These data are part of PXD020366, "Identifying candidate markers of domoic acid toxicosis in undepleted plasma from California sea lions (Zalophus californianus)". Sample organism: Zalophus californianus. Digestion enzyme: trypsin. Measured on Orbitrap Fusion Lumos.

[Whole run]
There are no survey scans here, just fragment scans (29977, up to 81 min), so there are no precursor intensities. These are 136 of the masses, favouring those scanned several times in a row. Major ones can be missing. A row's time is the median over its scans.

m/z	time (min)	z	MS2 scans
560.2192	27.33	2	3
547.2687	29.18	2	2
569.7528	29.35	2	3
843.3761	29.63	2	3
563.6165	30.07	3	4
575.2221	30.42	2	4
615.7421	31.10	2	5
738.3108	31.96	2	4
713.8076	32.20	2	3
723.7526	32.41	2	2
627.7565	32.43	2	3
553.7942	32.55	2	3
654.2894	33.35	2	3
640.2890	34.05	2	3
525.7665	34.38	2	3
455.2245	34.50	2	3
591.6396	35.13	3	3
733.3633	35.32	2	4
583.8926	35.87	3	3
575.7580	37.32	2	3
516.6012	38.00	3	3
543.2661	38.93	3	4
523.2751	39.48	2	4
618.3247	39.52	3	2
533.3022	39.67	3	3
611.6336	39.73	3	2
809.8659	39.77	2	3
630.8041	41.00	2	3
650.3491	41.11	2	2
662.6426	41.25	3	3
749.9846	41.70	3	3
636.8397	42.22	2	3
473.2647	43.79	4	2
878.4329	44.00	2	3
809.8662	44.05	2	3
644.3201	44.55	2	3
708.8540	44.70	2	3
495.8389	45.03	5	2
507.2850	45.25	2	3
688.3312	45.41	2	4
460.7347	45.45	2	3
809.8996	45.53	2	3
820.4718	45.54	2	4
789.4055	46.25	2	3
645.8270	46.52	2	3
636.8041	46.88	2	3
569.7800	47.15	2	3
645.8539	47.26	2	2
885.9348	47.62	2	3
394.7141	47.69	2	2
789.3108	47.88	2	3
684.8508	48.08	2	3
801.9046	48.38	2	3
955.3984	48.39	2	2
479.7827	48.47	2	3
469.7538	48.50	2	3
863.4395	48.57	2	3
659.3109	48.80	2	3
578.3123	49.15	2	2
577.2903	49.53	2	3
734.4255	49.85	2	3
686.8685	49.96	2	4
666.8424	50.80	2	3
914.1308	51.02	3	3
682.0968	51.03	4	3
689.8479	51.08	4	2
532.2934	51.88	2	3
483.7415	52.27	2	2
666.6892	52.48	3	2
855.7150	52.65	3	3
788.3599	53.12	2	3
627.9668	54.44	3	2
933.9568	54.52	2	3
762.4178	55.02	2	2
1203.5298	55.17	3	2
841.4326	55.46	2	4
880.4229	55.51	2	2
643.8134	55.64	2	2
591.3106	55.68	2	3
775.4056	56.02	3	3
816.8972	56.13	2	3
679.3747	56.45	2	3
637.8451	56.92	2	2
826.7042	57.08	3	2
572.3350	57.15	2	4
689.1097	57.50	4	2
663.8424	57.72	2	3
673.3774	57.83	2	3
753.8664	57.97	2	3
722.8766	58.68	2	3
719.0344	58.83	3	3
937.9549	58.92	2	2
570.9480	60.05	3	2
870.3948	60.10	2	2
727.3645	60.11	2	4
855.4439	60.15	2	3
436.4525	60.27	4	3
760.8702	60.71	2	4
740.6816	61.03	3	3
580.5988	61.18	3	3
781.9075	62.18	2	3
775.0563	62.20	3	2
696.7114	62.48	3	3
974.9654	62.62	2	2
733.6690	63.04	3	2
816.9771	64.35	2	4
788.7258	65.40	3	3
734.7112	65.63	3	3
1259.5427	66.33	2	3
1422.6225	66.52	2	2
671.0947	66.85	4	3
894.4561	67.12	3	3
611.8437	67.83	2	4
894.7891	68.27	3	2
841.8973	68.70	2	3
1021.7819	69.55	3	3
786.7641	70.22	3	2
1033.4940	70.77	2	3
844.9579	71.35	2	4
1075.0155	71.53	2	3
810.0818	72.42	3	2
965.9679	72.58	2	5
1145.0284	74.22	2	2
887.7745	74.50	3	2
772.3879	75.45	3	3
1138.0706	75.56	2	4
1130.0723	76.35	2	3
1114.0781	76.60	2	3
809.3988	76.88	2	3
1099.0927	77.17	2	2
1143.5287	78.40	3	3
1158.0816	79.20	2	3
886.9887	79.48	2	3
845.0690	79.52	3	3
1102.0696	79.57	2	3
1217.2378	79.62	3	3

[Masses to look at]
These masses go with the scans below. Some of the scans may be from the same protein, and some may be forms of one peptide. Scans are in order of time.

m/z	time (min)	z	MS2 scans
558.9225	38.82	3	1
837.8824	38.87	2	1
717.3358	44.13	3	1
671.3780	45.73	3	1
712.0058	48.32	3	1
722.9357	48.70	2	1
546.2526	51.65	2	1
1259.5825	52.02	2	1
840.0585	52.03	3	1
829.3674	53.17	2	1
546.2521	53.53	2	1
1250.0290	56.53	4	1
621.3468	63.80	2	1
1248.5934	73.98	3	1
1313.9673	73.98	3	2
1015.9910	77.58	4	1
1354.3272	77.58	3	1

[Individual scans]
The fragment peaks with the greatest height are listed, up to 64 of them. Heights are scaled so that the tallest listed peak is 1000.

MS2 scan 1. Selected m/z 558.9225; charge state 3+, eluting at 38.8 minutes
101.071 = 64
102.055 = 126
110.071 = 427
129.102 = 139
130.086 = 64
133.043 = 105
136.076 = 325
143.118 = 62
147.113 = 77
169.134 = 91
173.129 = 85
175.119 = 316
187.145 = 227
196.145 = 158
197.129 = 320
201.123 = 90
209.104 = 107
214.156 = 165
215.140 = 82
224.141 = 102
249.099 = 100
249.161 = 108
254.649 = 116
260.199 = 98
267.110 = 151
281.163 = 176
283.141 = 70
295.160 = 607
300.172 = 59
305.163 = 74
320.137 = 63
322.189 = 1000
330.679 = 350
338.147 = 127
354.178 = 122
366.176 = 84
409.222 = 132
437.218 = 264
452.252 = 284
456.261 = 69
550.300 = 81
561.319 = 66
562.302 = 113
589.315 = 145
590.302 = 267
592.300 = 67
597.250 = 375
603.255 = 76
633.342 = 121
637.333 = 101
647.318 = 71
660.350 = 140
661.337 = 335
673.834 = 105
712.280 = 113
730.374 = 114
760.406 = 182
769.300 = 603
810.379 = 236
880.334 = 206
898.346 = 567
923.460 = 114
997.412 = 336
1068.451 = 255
Candidates:
  QLVEHAVEGDC[Carbamidomethyl]DFR (prob. 99%)
Interpreted peaks:
175.119,y1
322.189,y2
437.218,y3
597.250,y4
712.280,y5
769.300,y6
898.346,y7
997.412,y8
1068.451,y9
603.255,y10^2
305.163,y2-NH3
880.334,y7-H2O
224.141,b2-H2O
452.252,b4-H2O
589.315,b5-H2O
590.302,b5-NH3
295.160,b5-H2O^2
660.350,b6-H2O
661.337,b6-NH3
330.679,b6-H2O^2
760.406,b7-NH3
101.071,a1
214.156,a2
209.104,internal HA
249.099,internal EH-H2O
267.110,internal EH
320.137,internal EHA-H2O
338.147,internal EHA
102.055,Imm-E
110.071,Imm-H
133.043,Imm-C(cam)

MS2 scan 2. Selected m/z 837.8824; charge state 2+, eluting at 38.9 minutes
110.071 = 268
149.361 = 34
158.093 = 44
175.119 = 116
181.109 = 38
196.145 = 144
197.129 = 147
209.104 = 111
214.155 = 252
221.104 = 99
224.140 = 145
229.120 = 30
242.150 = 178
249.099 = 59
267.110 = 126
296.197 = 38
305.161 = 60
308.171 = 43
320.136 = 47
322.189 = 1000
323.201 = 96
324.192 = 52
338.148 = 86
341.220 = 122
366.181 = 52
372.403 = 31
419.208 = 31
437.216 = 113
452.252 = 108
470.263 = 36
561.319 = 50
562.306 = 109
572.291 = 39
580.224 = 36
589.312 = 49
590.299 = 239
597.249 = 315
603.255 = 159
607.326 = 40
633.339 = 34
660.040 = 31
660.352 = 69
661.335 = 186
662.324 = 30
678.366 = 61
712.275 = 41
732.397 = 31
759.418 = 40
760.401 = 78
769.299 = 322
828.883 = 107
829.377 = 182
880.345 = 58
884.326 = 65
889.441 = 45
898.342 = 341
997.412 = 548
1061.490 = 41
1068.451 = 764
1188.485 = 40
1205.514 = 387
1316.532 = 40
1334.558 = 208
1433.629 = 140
The same neutral mass as scan 1, in a different charge state and at about the same time. Recurring here: scan 1's y3, y4, y5, y6, y7, y8, y9 and y10^2.
Candidates:
  QLVEHAVEGDC[Carbamidomethyl]DFR (prob. 99%)
Interpreted peaks:
175.119,y1
322.189,y2
437.216,y3
597.249,y4
712.275,y5
769.299,y6
898.342,y7
997.412,y8
1068.451,y9
1205.514,y10
603.255,y10^2
1334.558,y11
1433.629,y12
242.150,b2
341.220,b3
470.263,b4
607.326,b5
678.366,b6
158.093,y1-NH3
305.161,y2-NH3
419.208,y3-H2O
580.224,y4-NH3
880.345,y7-H2O
1188.485,y10-NH3
1316.532,y11-H2O
224.140,b2-H2O
324.192,b3-NH3
452.252,b4-H2O
589.312,b5-H2O
590.299,b5-NH3
660.352,b6-H2O
661.335,b6-NH3
759.418,b7-H2O
760.401,b7-NH3
889.441,b8-NH3
1061.490,b10-NH3
214.155,a2
828.883,prec-H2O^2
829.377,prec-NH3^2
181.109,internal HA-CO
209.104,internal HA
229.120,internal VE
249.099,internal EH-H2O
267.110,internal EH
308.171,internal HAV
320.136,internal EHA-H2O
338.148,internal EHA
366.181,internal VEH
110.071,Imm-H

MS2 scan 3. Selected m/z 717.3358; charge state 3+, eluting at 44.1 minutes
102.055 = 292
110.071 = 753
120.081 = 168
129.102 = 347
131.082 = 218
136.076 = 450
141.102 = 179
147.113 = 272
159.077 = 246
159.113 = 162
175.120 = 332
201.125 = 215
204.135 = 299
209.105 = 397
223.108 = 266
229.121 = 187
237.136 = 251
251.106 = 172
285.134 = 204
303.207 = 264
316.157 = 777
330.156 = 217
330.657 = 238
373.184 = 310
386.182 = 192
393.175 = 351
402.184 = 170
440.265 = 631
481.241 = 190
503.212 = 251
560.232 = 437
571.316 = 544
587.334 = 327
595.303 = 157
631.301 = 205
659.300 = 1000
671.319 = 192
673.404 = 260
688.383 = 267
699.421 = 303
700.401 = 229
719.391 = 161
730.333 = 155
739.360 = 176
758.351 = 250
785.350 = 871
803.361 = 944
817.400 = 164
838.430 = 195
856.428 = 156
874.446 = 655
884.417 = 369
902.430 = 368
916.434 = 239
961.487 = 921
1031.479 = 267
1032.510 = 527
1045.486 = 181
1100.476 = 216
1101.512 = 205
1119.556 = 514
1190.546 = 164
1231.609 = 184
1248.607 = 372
Candidates:
  HAFM[Oxidation]GVGSVESASGETFHVGK (prob. 99%)
Interpreted peaks:
147.113,y1
204.135,y2
303.207,y3
440.265,y4
587.334,y5
688.383,y6
874.446,y8
961.487,y9
481.241,y9^2
1032.510,y10
1119.556,y11
1248.607,y12
209.105,b2
503.212,b4
560.232,b5
659.300,b6
330.156,b6^2
803.361,b8
402.184,b8^2
902.430,b9
1031.479,b10
129.102,y1-H2O
856.428,y8-H2O
595.303,b6-CH4SO
739.360,b8-CH4SO
785.350,b8-H2O
393.175,b8-H2O^2
838.430,b9-CH4SO
884.417,b9-H2O
1100.476,b11-H2O
131.082,internal SA-CO
159.077,internal SA
201.125,internal VE-CO
229.121,internal VE
237.136,internal HV
102.055,Imm-E
110.071,Imm-H
120.081,Imm-F

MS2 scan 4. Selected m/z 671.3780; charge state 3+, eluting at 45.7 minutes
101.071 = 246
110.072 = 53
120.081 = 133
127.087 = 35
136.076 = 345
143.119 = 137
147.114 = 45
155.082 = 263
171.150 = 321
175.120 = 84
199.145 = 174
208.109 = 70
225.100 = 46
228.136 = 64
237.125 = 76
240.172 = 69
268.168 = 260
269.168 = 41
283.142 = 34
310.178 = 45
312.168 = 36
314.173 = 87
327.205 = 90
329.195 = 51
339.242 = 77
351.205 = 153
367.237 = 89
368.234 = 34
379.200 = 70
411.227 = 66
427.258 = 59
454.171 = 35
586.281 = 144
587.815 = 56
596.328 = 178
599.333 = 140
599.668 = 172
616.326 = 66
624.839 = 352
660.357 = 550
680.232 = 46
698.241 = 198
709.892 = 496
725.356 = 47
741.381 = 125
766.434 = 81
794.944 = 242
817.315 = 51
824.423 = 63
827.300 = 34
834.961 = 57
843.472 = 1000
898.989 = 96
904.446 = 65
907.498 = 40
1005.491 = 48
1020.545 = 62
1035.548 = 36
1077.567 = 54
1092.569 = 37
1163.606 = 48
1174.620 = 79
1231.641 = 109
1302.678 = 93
Candidates:
  VVQPGIVAGPGPVVRPC[Carbamidomethyl]PGR (prob. 99%)
Interpreted peaks:
175.120,y1
329.195,y3
586.281,y5
596.328,y11^2
624.839,y12^2
660.357,y13^2
709.892,y14^2
766.434,y15^2
794.944,y16^2
843.472,y17^2
907.498,y18^2
199.145,b2
327.205,b3
312.168,y3-NH3
725.356,y6-NH3
824.423,y7-NH3
1020.545,y9-NH3
1077.567,y10-NH3
1174.620,y11-NH3
587.815,y11-NH3^2
1231.641,y12-NH3
616.326,y12-NH3^2
1302.678,y13-NH3
834.961,y17-NH3^2
898.989,y18-NH3^2
310.178,b3-NH3
171.150,a2
127.087,internal PG-CO
155.082,internal PG
228.136,internal VQ
268.168,internal PGI
283.142,internal QPG
351.205,internal PGPV
367.237,internal PGIV
101.071,Imm-Q
Probable co-eluting peptide: HSGGDEDFYTYGSSVTYK [z=3] - y1 147.114, b2 225.100, y3 411.227, b5 454.171, b7 698.241, y7 741.381, y8 904.446, y9 1005.491

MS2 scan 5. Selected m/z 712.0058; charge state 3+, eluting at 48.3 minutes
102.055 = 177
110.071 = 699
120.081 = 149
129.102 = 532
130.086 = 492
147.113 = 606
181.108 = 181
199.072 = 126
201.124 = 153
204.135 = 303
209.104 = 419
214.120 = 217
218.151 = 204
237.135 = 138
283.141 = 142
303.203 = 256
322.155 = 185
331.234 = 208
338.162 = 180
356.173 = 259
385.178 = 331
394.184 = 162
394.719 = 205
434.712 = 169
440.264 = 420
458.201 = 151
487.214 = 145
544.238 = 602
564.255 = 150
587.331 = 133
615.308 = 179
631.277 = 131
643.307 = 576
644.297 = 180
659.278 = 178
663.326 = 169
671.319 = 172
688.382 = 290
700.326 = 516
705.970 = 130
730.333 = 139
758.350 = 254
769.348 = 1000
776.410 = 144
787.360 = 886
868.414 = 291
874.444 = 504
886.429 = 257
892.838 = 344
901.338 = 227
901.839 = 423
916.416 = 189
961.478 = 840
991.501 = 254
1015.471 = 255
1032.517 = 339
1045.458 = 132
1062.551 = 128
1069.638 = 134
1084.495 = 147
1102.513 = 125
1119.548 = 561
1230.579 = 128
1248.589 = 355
Relative to scan 3, this peptide measures about 15.99 Da lighter. The peaks in common include scan 3's y4, y5, y6, y8, y9, y10, y11 and y12. Moved by the same mass, divided by the ion's charge: that scan's b4 to 487.214, b5 to 544.238, b6 to 643.307, b6^2 to 322.155, b8 to 787.360.
Candidates:
  HAFMGVGSVESASGETFHVGK (prob. 99%)
Interpreted peaks:
147.113,y1
204.135,y2
303.203,y3
440.264,y4
587.331,y5
688.382,y6
874.444,y8
961.478,y9
1032.517,y10
1119.548,y11
1248.589,y12
209.104,b2
356.173,b3
487.214,b4
544.238,b5
643.307,b6
322.155,b6^2
700.326,b7
787.360,b8
394.184,b8^2
886.429,b9
1015.471,b10
1102.513,b11
916.416,b18^2
129.102,y1-H2O
130.086,y1-NH3
1230.579,y12-H2O
338.162,b3-H2O
769.348,b8-H2O
385.178,b8-H2O^2
868.414,b9-H2O
434.712,b9-H2O^2
1084.495,b11-H2O
181.108,a2
615.308,a6
214.120,internal GVG
237.135,internal HV
102.055,Imm-E
110.071,Imm-H
120.081,Imm-F

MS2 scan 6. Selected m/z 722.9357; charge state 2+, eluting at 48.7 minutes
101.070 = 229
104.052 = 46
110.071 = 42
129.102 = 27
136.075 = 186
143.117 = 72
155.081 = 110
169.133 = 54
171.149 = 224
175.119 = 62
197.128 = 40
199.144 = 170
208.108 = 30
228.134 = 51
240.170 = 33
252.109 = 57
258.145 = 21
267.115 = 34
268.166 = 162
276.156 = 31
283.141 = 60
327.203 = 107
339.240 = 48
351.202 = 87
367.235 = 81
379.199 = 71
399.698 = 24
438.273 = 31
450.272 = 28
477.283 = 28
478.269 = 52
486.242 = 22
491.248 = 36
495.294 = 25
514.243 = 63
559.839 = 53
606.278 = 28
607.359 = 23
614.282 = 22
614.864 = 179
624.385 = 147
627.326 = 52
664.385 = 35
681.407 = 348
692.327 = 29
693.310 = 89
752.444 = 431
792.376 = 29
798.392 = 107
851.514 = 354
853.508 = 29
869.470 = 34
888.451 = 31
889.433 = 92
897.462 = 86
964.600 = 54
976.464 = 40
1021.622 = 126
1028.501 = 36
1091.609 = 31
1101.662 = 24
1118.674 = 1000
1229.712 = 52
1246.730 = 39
Relative to scan 4, the neutral mass is about 567.26 Da lighter. Shared peaks include that scan's b2, b3 and y1. Shifted by that mass, divided by the ion's charge: scan 4's y17^2 to 559.839 (y12^2 here).
Candidates:
  VVQPGIVAGPGPVVR (prob. 99%)
Interpreted peaks:
175.119,y1
624.385,y6
681.407,y7
752.444,y8
851.514,y9
964.600,y10
1021.622,y11
1118.674,y12
559.839,y12^2
1246.730,y13
199.144,b2
327.203,b3
607.359,y6-NH3
664.385,y7-NH3
1229.712,y13-NH3
171.149,a2
155.081,internal PG
169.133,internal PV-CO
197.128,internal PV
228.134,internal VQ
268.166,internal PGI
283.141,internal QPG
351.202,internal PGPV
367.235,internal PGIV
438.273,internal PGIVA
450.272,internal PGPVV
495.294,internal PGIVAG
101.070,Imm-Q

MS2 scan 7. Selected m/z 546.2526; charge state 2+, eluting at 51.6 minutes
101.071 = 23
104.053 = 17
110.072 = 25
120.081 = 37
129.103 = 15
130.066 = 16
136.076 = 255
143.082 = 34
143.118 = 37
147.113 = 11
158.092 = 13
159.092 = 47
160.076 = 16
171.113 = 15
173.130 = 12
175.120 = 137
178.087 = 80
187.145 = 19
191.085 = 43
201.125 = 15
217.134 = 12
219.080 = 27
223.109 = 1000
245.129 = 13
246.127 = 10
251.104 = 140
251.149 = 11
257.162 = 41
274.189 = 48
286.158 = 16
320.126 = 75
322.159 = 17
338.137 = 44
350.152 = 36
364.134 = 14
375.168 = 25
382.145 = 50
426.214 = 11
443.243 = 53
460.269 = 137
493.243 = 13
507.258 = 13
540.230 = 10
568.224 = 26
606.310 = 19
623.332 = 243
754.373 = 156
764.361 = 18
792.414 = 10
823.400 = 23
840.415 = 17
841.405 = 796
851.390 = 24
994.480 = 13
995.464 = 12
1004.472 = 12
Candidates:
  SYYMSWVR (prob. 95%)
Interpreted peaks:
175.120,y1
274.189,y2
460.269,y3
841.405,y6
1004.472,y7
251.104,b2
158.092,y1-NH3
257.162,y2-NH3
443.243,y3-NH3
823.400,y6-H2O
223.109,a2
191.085,internal MS-CO
219.080,internal MS
286.158,internal WV
364.134,internal YMS-H2O
382.145,internal YMS
568.224,internal YMSW
104.053,Imm-M
136.076,Imm-Y
159.092,Imm-W

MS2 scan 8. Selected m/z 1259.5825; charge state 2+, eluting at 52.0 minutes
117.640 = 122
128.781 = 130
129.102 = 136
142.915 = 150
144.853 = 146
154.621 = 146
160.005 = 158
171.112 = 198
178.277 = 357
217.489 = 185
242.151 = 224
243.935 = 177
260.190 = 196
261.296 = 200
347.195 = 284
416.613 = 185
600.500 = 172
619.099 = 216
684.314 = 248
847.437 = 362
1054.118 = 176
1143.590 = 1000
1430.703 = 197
Candidates:
  AVAATDC[Carbamidomethyl]AAQEATDPAQC[Carbamidomethyl]NLLAEK (prob. 90%)
Interpreted peaks:
347.195,y3
847.437,y7
1143.590,y10
1430.703,y13
171.112,b2
242.151,b3
129.102,y1-H2O
684.314,internal PAQC[Carbamidomethyl]NL

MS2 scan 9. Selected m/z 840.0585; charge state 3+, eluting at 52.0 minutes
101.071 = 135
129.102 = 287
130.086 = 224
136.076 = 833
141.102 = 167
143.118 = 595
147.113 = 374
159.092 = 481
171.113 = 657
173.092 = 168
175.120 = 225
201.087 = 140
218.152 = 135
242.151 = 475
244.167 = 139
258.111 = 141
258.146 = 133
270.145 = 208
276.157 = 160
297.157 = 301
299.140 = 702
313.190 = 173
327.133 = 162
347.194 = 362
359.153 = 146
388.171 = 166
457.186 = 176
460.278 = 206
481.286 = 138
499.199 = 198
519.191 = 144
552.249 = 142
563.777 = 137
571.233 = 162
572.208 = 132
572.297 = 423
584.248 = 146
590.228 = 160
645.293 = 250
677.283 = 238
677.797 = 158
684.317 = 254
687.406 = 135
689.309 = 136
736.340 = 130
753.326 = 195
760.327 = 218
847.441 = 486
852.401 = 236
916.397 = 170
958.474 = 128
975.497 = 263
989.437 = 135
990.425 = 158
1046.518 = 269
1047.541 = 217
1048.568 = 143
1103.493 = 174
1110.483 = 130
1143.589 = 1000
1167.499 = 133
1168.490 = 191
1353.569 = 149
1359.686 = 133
The same neutral mass as scan 8, at another charge and at about the same time. The peaks in common include that scan's b2, b3, y3, y7 and y10.
Candidates:
  AVAATDC[Carbamidomethyl]AAQEATDPAQC[Carbamidomethyl]NLLAEK (prob. 99%)
Interpreted peaks:
147.113,y1
276.157,y2
347.194,y3
460.278,y4
687.406,y6
847.441,y7
975.497,y8
1143.589,y10
572.297,y10^2
1103.493,y20^2
171.113,b2
242.151,b3
313.190,b4
760.327,b8
129.102,y1-H2O
130.086,y1-NH3
258.146,y2-H2O
958.474,y8-NH3
563.777,y10-NH3^2
143.118,a2
173.092,internal AT
201.087,internal EA
258.111,internal QE
297.157,internal PAQ
457.186,internal PAQC[Carbamidomethyl]
571.233,internal PAQC[Carbamidomethyl]N
684.317,internal PAQC[Carbamidomethyl]NL
101.071,Imm-Q

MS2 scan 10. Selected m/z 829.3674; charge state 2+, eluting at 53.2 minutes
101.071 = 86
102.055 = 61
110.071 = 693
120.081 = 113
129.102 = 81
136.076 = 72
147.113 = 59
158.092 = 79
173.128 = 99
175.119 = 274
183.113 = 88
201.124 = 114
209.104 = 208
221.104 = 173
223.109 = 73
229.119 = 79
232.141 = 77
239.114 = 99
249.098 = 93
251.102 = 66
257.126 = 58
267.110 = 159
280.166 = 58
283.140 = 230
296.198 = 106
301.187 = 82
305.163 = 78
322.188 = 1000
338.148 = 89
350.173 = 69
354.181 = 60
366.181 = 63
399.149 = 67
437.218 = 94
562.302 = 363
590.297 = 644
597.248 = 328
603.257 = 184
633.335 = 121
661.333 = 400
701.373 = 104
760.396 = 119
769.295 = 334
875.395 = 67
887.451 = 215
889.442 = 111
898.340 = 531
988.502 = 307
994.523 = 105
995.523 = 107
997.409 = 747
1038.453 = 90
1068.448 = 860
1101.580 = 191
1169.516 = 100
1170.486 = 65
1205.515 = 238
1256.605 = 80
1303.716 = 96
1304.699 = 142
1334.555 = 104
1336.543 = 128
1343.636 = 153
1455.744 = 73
Relative to scan 1, the neutral mass is about 17.03 Da lighter. Shared peaks include that scan's y2, y3, y4, y6, y7, y8, y9 and y10^2.
Candidates:
  [Gln->pyro-Glu]-QLVEHAVEGDC[Carbamidomethyl]DFR (prob. 99%)
Interpreted peaks:
175.119,y1
322.188,y2
437.218,y3
597.248,y4
769.295,y6
898.340,y7
997.409,y8
1068.448,y9
1205.515,y10
603.257,y10^2
1334.555,y11
590.297,b5
661.333,b6
760.396,b7
889.442,b8
1336.543,b12
158.092,y1-NH3
305.163,y2-NH3
296.198,a3
562.302,a5
633.335,a6
201.124,internal VE-CO
209.104,internal HA
229.119,internal VE
239.114,internal EH-CO
249.098,internal EH-H2O
267.110,internal EH
338.148,internal EHA
366.181,internal VEH
101.071,Imm-Q
102.055,Imm-E
110.071,Imm-H
120.081,Imm-F

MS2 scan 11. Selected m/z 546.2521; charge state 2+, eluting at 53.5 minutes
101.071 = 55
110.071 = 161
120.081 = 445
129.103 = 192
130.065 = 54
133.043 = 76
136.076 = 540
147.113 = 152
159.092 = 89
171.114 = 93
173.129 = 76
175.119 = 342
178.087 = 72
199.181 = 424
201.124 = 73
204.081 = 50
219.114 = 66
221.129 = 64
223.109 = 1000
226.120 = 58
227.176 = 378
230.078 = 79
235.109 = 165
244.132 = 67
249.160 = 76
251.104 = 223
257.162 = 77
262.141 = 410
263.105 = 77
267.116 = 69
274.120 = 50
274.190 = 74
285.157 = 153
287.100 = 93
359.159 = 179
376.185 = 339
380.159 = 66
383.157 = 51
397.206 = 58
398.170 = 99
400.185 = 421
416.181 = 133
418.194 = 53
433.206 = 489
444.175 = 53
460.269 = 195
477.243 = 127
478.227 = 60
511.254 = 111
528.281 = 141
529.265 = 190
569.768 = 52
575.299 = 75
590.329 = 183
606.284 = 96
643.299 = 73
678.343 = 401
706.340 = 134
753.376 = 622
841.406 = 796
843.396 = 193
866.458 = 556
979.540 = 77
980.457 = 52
The same precursor as scan 7, but 2 min later. The peaks in common include that scan's b2, y1, y2, y3 and y6.
Candidates:
  SYYMSWVR (prob. 98%)
Interpreted peaks:
175.119,y1
274.190,y2
460.269,y3
678.343,y5
841.406,y6
251.104,b2
257.162,y2-NH3
223.109,a2
136.076,Imm-Y
159.092,Imm-W

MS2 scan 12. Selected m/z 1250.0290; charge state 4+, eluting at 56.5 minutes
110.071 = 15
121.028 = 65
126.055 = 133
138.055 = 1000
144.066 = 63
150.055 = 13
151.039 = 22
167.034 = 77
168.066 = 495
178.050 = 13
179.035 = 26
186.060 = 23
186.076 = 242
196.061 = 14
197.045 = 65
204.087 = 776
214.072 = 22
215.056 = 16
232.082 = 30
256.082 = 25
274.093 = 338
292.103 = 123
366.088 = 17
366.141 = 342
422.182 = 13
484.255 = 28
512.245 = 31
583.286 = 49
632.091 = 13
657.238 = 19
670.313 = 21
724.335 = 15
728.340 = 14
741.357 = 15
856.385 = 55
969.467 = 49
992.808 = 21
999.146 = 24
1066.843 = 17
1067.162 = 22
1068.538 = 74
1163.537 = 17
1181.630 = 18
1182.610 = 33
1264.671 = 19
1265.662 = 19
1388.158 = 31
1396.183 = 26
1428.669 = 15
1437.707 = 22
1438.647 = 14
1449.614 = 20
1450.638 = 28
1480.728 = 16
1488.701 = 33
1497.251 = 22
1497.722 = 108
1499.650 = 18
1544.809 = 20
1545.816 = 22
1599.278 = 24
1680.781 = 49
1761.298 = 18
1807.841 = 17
Candidates: no peptide assigned

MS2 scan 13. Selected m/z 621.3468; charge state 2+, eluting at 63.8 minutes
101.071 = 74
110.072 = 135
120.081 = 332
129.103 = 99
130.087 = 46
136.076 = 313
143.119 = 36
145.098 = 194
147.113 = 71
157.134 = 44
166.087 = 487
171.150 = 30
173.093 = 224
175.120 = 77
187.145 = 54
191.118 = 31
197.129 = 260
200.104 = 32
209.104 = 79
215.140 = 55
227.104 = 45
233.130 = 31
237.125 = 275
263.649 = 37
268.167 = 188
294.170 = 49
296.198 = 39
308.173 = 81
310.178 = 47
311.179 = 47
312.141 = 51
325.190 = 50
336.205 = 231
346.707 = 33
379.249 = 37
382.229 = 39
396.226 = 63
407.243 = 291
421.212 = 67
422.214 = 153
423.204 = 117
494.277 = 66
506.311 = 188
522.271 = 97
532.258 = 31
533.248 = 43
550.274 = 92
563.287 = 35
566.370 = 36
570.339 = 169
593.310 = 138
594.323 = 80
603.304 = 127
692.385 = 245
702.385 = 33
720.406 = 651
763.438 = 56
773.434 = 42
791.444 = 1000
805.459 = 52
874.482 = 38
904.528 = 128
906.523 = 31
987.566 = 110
Candidates:
  VVHAVDVALTAF (prob. 99%)
Interpreted peaks:
166.087,y1
237.125,y2
336.205,b3
407.243,b4
506.311,b5
720.406,b7
791.444,b8
396.226,b8^2
904.528,b9
773.434,b8-H2O
987.566,b10-H2O
171.150,a2
379.249,a4
145.098,internal TA-CO
173.093,internal TA
187.145,internal LT-CO
197.129,internal LT-H2O
209.104,internal HA
215.140,internal LT
308.173,internal VHA
423.204,internal HAVD
110.072,Imm-H
120.081,Imm-F

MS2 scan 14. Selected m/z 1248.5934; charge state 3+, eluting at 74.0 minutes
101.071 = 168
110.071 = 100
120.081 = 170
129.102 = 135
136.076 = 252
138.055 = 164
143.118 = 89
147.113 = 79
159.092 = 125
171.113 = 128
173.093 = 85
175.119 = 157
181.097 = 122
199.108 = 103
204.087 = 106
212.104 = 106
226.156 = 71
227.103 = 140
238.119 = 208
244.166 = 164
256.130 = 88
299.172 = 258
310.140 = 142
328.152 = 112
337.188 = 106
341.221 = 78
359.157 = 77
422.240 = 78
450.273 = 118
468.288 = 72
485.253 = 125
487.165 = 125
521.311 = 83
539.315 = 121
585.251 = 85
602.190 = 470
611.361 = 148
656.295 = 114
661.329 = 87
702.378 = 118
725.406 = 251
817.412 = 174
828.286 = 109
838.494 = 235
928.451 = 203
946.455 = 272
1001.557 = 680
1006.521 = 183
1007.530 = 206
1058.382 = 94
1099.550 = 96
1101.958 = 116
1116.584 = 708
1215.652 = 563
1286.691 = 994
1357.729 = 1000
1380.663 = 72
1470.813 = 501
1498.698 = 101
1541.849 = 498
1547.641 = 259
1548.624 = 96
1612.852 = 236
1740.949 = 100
Candidates:
  VGPTLAYDEPNC[Carbamidomethyl]DDPETEQAALAAVDYINSHVLR (prob. 99%)
Interpreted peaks:
175.119,y1
611.361,y5
725.406,y6
838.494,y7
1001.557,y8
1116.584,y9
1215.652,y10
1286.691,y11
1357.729,y12
1470.813,y13
1541.849,y14
1740.949,y16
468.288,b5
539.315,b6
702.378,b7
817.412,b8
946.455,b9
1547.641,b14
1099.550,y9-NH3
337.188,b4-H2O
450.273,b5-H2O
521.311,b6-H2O
928.451,b9-H2O
129.102,a2
226.156,a3
143.118,internal AV-CO
171.113,internal AV
181.097,internal PT-H2O
199.108,internal PT
212.104,internal PN
227.103,internal EP
238.119,internal GPT-H2O
256.130,internal GPT
310.140,internal PET-H2O
328.152,internal PET
359.157,internal TEQ
487.165,internal PNC[Carbamidomethyl]D
585.251,internal PETEQ
602.190,internal PNC[Carbamidomethyl]DD
656.295,internal PETEQA
101.071,Imm-Q
110.071,Imm-H
136.076,Imm-Y

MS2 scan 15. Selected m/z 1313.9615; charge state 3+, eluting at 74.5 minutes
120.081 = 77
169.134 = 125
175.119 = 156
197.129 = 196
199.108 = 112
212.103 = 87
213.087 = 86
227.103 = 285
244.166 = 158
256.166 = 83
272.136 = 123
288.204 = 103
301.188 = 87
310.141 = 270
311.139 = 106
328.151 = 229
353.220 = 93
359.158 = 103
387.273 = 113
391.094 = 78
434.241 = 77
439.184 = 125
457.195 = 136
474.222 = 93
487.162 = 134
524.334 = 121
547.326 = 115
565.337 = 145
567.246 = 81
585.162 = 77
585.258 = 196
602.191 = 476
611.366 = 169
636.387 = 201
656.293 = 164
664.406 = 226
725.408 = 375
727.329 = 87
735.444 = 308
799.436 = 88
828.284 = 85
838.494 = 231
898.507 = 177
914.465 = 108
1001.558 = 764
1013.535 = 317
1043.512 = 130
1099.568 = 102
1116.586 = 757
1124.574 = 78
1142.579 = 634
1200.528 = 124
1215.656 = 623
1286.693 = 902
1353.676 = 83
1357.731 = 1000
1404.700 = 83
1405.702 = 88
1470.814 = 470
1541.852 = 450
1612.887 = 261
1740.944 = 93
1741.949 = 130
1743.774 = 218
Against scan 14, this peptide measures about 196.10 Da heavier. Shared peaks include that scan's y8, y9, y10, y11, y12, y13, y14 and y16. Moved by the same mass: that scan's b5 to 664.406 (b7 here), b8 to 1013.535 (b10 here), b9 to 1142.579 (b11 here), b14 to 1743.774 (b16 here).
Candidates:
  VPVGPTLAYDEPNC[Carbamidomethyl]DDPETEQAALAAVDYINSHVLR (prob. 99%)
Interpreted peaks:
175.119,y1
288.204,y2
387.273,y3
524.334,y4
611.366,y5
725.408,y6
838.494,y7
1001.558,y8
1116.586,y9
1215.656,y10
1286.693,y11
1357.731,y12
1470.814,y13
1541.852,y14
1612.887,y15
1740.944,y16
197.129,b2
353.220,b4
664.406,b7
735.444,b8
898.507,b9
1013.535,b10
1142.579,b11
1353.676,b13
1743.774,b16
1099.568,y9-NH3
1124.574,b11-H2O
169.134,a2
199.108,internal PT
212.103,internal PN
213.087,internal DP
227.103,internal EP
256.166,internal AAL
310.141,internal PET-H2O
328.151,internal PET
359.158,internal TEQ
391.094,internal C[Carbamidomethyl]DD
457.195,internal PETE
487.162,internal PNC[Carbamidomethyl]D
565.337,internal PVGPTL
585.258,internal PETEQ
602.191,internal PNC[Carbamidomethyl]DD
656.293,internal PETEQA
1741.949,y16 13C

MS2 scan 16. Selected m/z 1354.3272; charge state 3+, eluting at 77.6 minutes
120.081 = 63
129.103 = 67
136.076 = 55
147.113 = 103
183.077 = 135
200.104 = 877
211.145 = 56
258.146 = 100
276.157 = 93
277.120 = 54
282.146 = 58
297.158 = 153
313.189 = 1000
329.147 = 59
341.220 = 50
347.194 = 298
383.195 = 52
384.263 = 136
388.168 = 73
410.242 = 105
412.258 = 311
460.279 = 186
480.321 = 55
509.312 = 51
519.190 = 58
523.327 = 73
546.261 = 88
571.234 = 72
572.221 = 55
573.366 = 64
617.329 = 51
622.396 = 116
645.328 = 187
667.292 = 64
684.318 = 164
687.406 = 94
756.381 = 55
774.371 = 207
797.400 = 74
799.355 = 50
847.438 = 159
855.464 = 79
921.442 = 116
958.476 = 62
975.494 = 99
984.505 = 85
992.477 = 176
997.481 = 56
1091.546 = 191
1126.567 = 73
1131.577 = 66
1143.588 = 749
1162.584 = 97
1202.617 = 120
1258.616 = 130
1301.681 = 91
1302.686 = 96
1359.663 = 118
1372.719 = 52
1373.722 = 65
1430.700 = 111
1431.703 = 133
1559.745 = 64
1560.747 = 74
Candidates:
  AQLVPLPPSTYVEFAVAATDC[Carbamidomethyl]AAQEATDPAQC[Carbamidomethyl]NLLAEK as its M+1 isotope (prob. 90%)
Interpreted peaks:
147.113,y1
276.157,y2
347.194,y3
460.279,y4
573.366,y5
687.406,y6
847.438,y7
975.494,y8
1143.588,y10
1258.616,y11
1359.663,y12
1430.700,y13
1559.745,y14
200.104,b2
313.189,b3
412.258,b4
509.312,b5
622.396,b6
129.103,y1-H2O
258.146,y2-H2O
958.476,y8-NH3
1126.567,y10-NH3
183.077,b2-NH3
384.263,a4
211.145,internal PL
277.120,internal EF
282.146,internal PPS
297.158,internal PAQ
329.147,internal AQE
341.220,internal QLV
383.195,internal PPST
388.168,internal C[Carbamidomethyl]NL
546.261,internal PPSTY
571.234,internal PAQC[Carbamidomethyl]N
645.328,internal PPSTYV
684.318,internal PAQC[Carbamidomethyl]NL
120.081,Imm-F
136.076,Imm-Y
1431.703,y13 13C
1560.747,y14 13C

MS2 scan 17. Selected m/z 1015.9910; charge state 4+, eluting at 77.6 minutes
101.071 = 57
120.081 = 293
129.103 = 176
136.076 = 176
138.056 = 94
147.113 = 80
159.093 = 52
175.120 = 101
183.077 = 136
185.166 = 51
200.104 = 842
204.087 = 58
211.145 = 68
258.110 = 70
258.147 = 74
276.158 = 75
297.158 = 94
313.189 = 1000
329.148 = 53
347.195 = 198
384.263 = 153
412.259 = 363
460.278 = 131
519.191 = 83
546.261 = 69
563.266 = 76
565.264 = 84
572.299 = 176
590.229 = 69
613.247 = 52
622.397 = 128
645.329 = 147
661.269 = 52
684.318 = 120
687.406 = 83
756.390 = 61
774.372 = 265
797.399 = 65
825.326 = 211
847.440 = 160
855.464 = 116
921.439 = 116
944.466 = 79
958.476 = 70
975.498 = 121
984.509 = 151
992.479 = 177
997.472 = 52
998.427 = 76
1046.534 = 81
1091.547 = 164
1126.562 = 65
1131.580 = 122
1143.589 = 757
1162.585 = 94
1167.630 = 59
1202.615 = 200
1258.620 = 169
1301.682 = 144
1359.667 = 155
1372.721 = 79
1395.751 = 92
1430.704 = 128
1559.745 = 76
Candidates:
  AQLVPLPPSTYVEFAVAATDC[Carbamidomethyl]AAQ[Deamidated]EATDPAQC[Carbamidomethyl]NLLAEK (prob. 50%)
  AQLVPLPPSTYVEFAVAATDC[Carbamidomethyl]AAQEATDPAQC[Carbamidomethyl]NLLAEK as its M+1 isotope (prob. 40%)
The extra dalton could be deamidation or an isotope peak.
Interpreted peaks (best match):
147.113,y1
276.158,y2
347.195,y3
460.278,y4
687.406,y6
847.440,y7
975.498,y8
1046.534,y9
1143.589,y10
572.299,y10^2
1258.620,y11
1359.667,y12
1430.704,y13
1559.745,y14
200.104,b2
313.189,b3
412.259,b4
622.397,b6
1395.751,b13
129.103,y1-H2O
258.147,y2-H2O
958.476,y8-NH3
1126.562,y10-NH3
183.077,b2-NH3
384.263,a4
211.145,internal PL
297.158,internal PAQ
546.261,internal PPSTY
645.329,internal PPSTYV
684.318,internal PAQC[Carbamidomethyl]NL
101.071,Imm-Q
120.081,Imm-F
136.076,Imm-Y

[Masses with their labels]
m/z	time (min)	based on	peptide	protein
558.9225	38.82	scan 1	QLVEHAVEGDC[Carbamidomethyl]DFR	AHSG
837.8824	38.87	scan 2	QLVEHAVEGDC[Carbamidomethyl]DFR	AHSG
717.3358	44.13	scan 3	HAFM[Oxidation]GVGSVESASGETFHVGK	AHSG
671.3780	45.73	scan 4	VVQPGIVAGPGPVVRPC[Carbamidomethyl]PGR	AHSG
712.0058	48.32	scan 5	HAFMGVGSVESASGETFHVGK	AHSG
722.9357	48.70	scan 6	VVQPGIVAGPGPVVR	AHSG
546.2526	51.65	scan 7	SYYMSWVR	-
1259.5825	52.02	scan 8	AVAATDC[Carbamidomethyl]AAQEATDPAQC[Carbamidomethyl]NLLAEK	AHSG
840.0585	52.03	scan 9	AVAATDC[Carbamidomethyl]AAQEATDPAQC[Carbamidomethyl]NLLAEK	AHSG
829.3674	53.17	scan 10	[Gln->pyro-Glu]-QLVEHAVEGDC[Carbamidomethyl]DFR	AHSG
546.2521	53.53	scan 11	SYYMSWVR	-
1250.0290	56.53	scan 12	unassigned	-
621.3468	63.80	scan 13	VVHAVDVALTAF	AHSG
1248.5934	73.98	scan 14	VGPTLAYDEPNC[Carbamidomethyl]DDPETEQAALAAVDYINSHVLR	AHSG
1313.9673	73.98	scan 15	VPVGPTLAYDEPNC[Carbamidomethyl]DDPETEQAALAAVDYINSHVLR	AHSG
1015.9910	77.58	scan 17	AQLVPLPPSTYVEFAVAATDC[Carbamidomethyl]AAQ[Deamidated]EATDPAQC[Carbamidomethyl]NLLAEK (uncertain)	AHSG
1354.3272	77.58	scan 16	AQLVPLPPSTYVEFAVAATDC[Carbamidomethyl]AAQEATDPAQC[Carbamidomethyl]NLLAEK as its M+1 isotope	AHSG

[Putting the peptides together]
- Scans 1, 2, 3, 4, 5, 6, 8, 9, 10, 13, 14, 15, 16 and 17: 9 peptides of Alpha-2-HS-glycoprotein (AHSG, A0A6J2CBX7). These scans cover residues 19-54, 104-117, 160-171, 188-225, 315-335 and 339-358 of its 364 residues.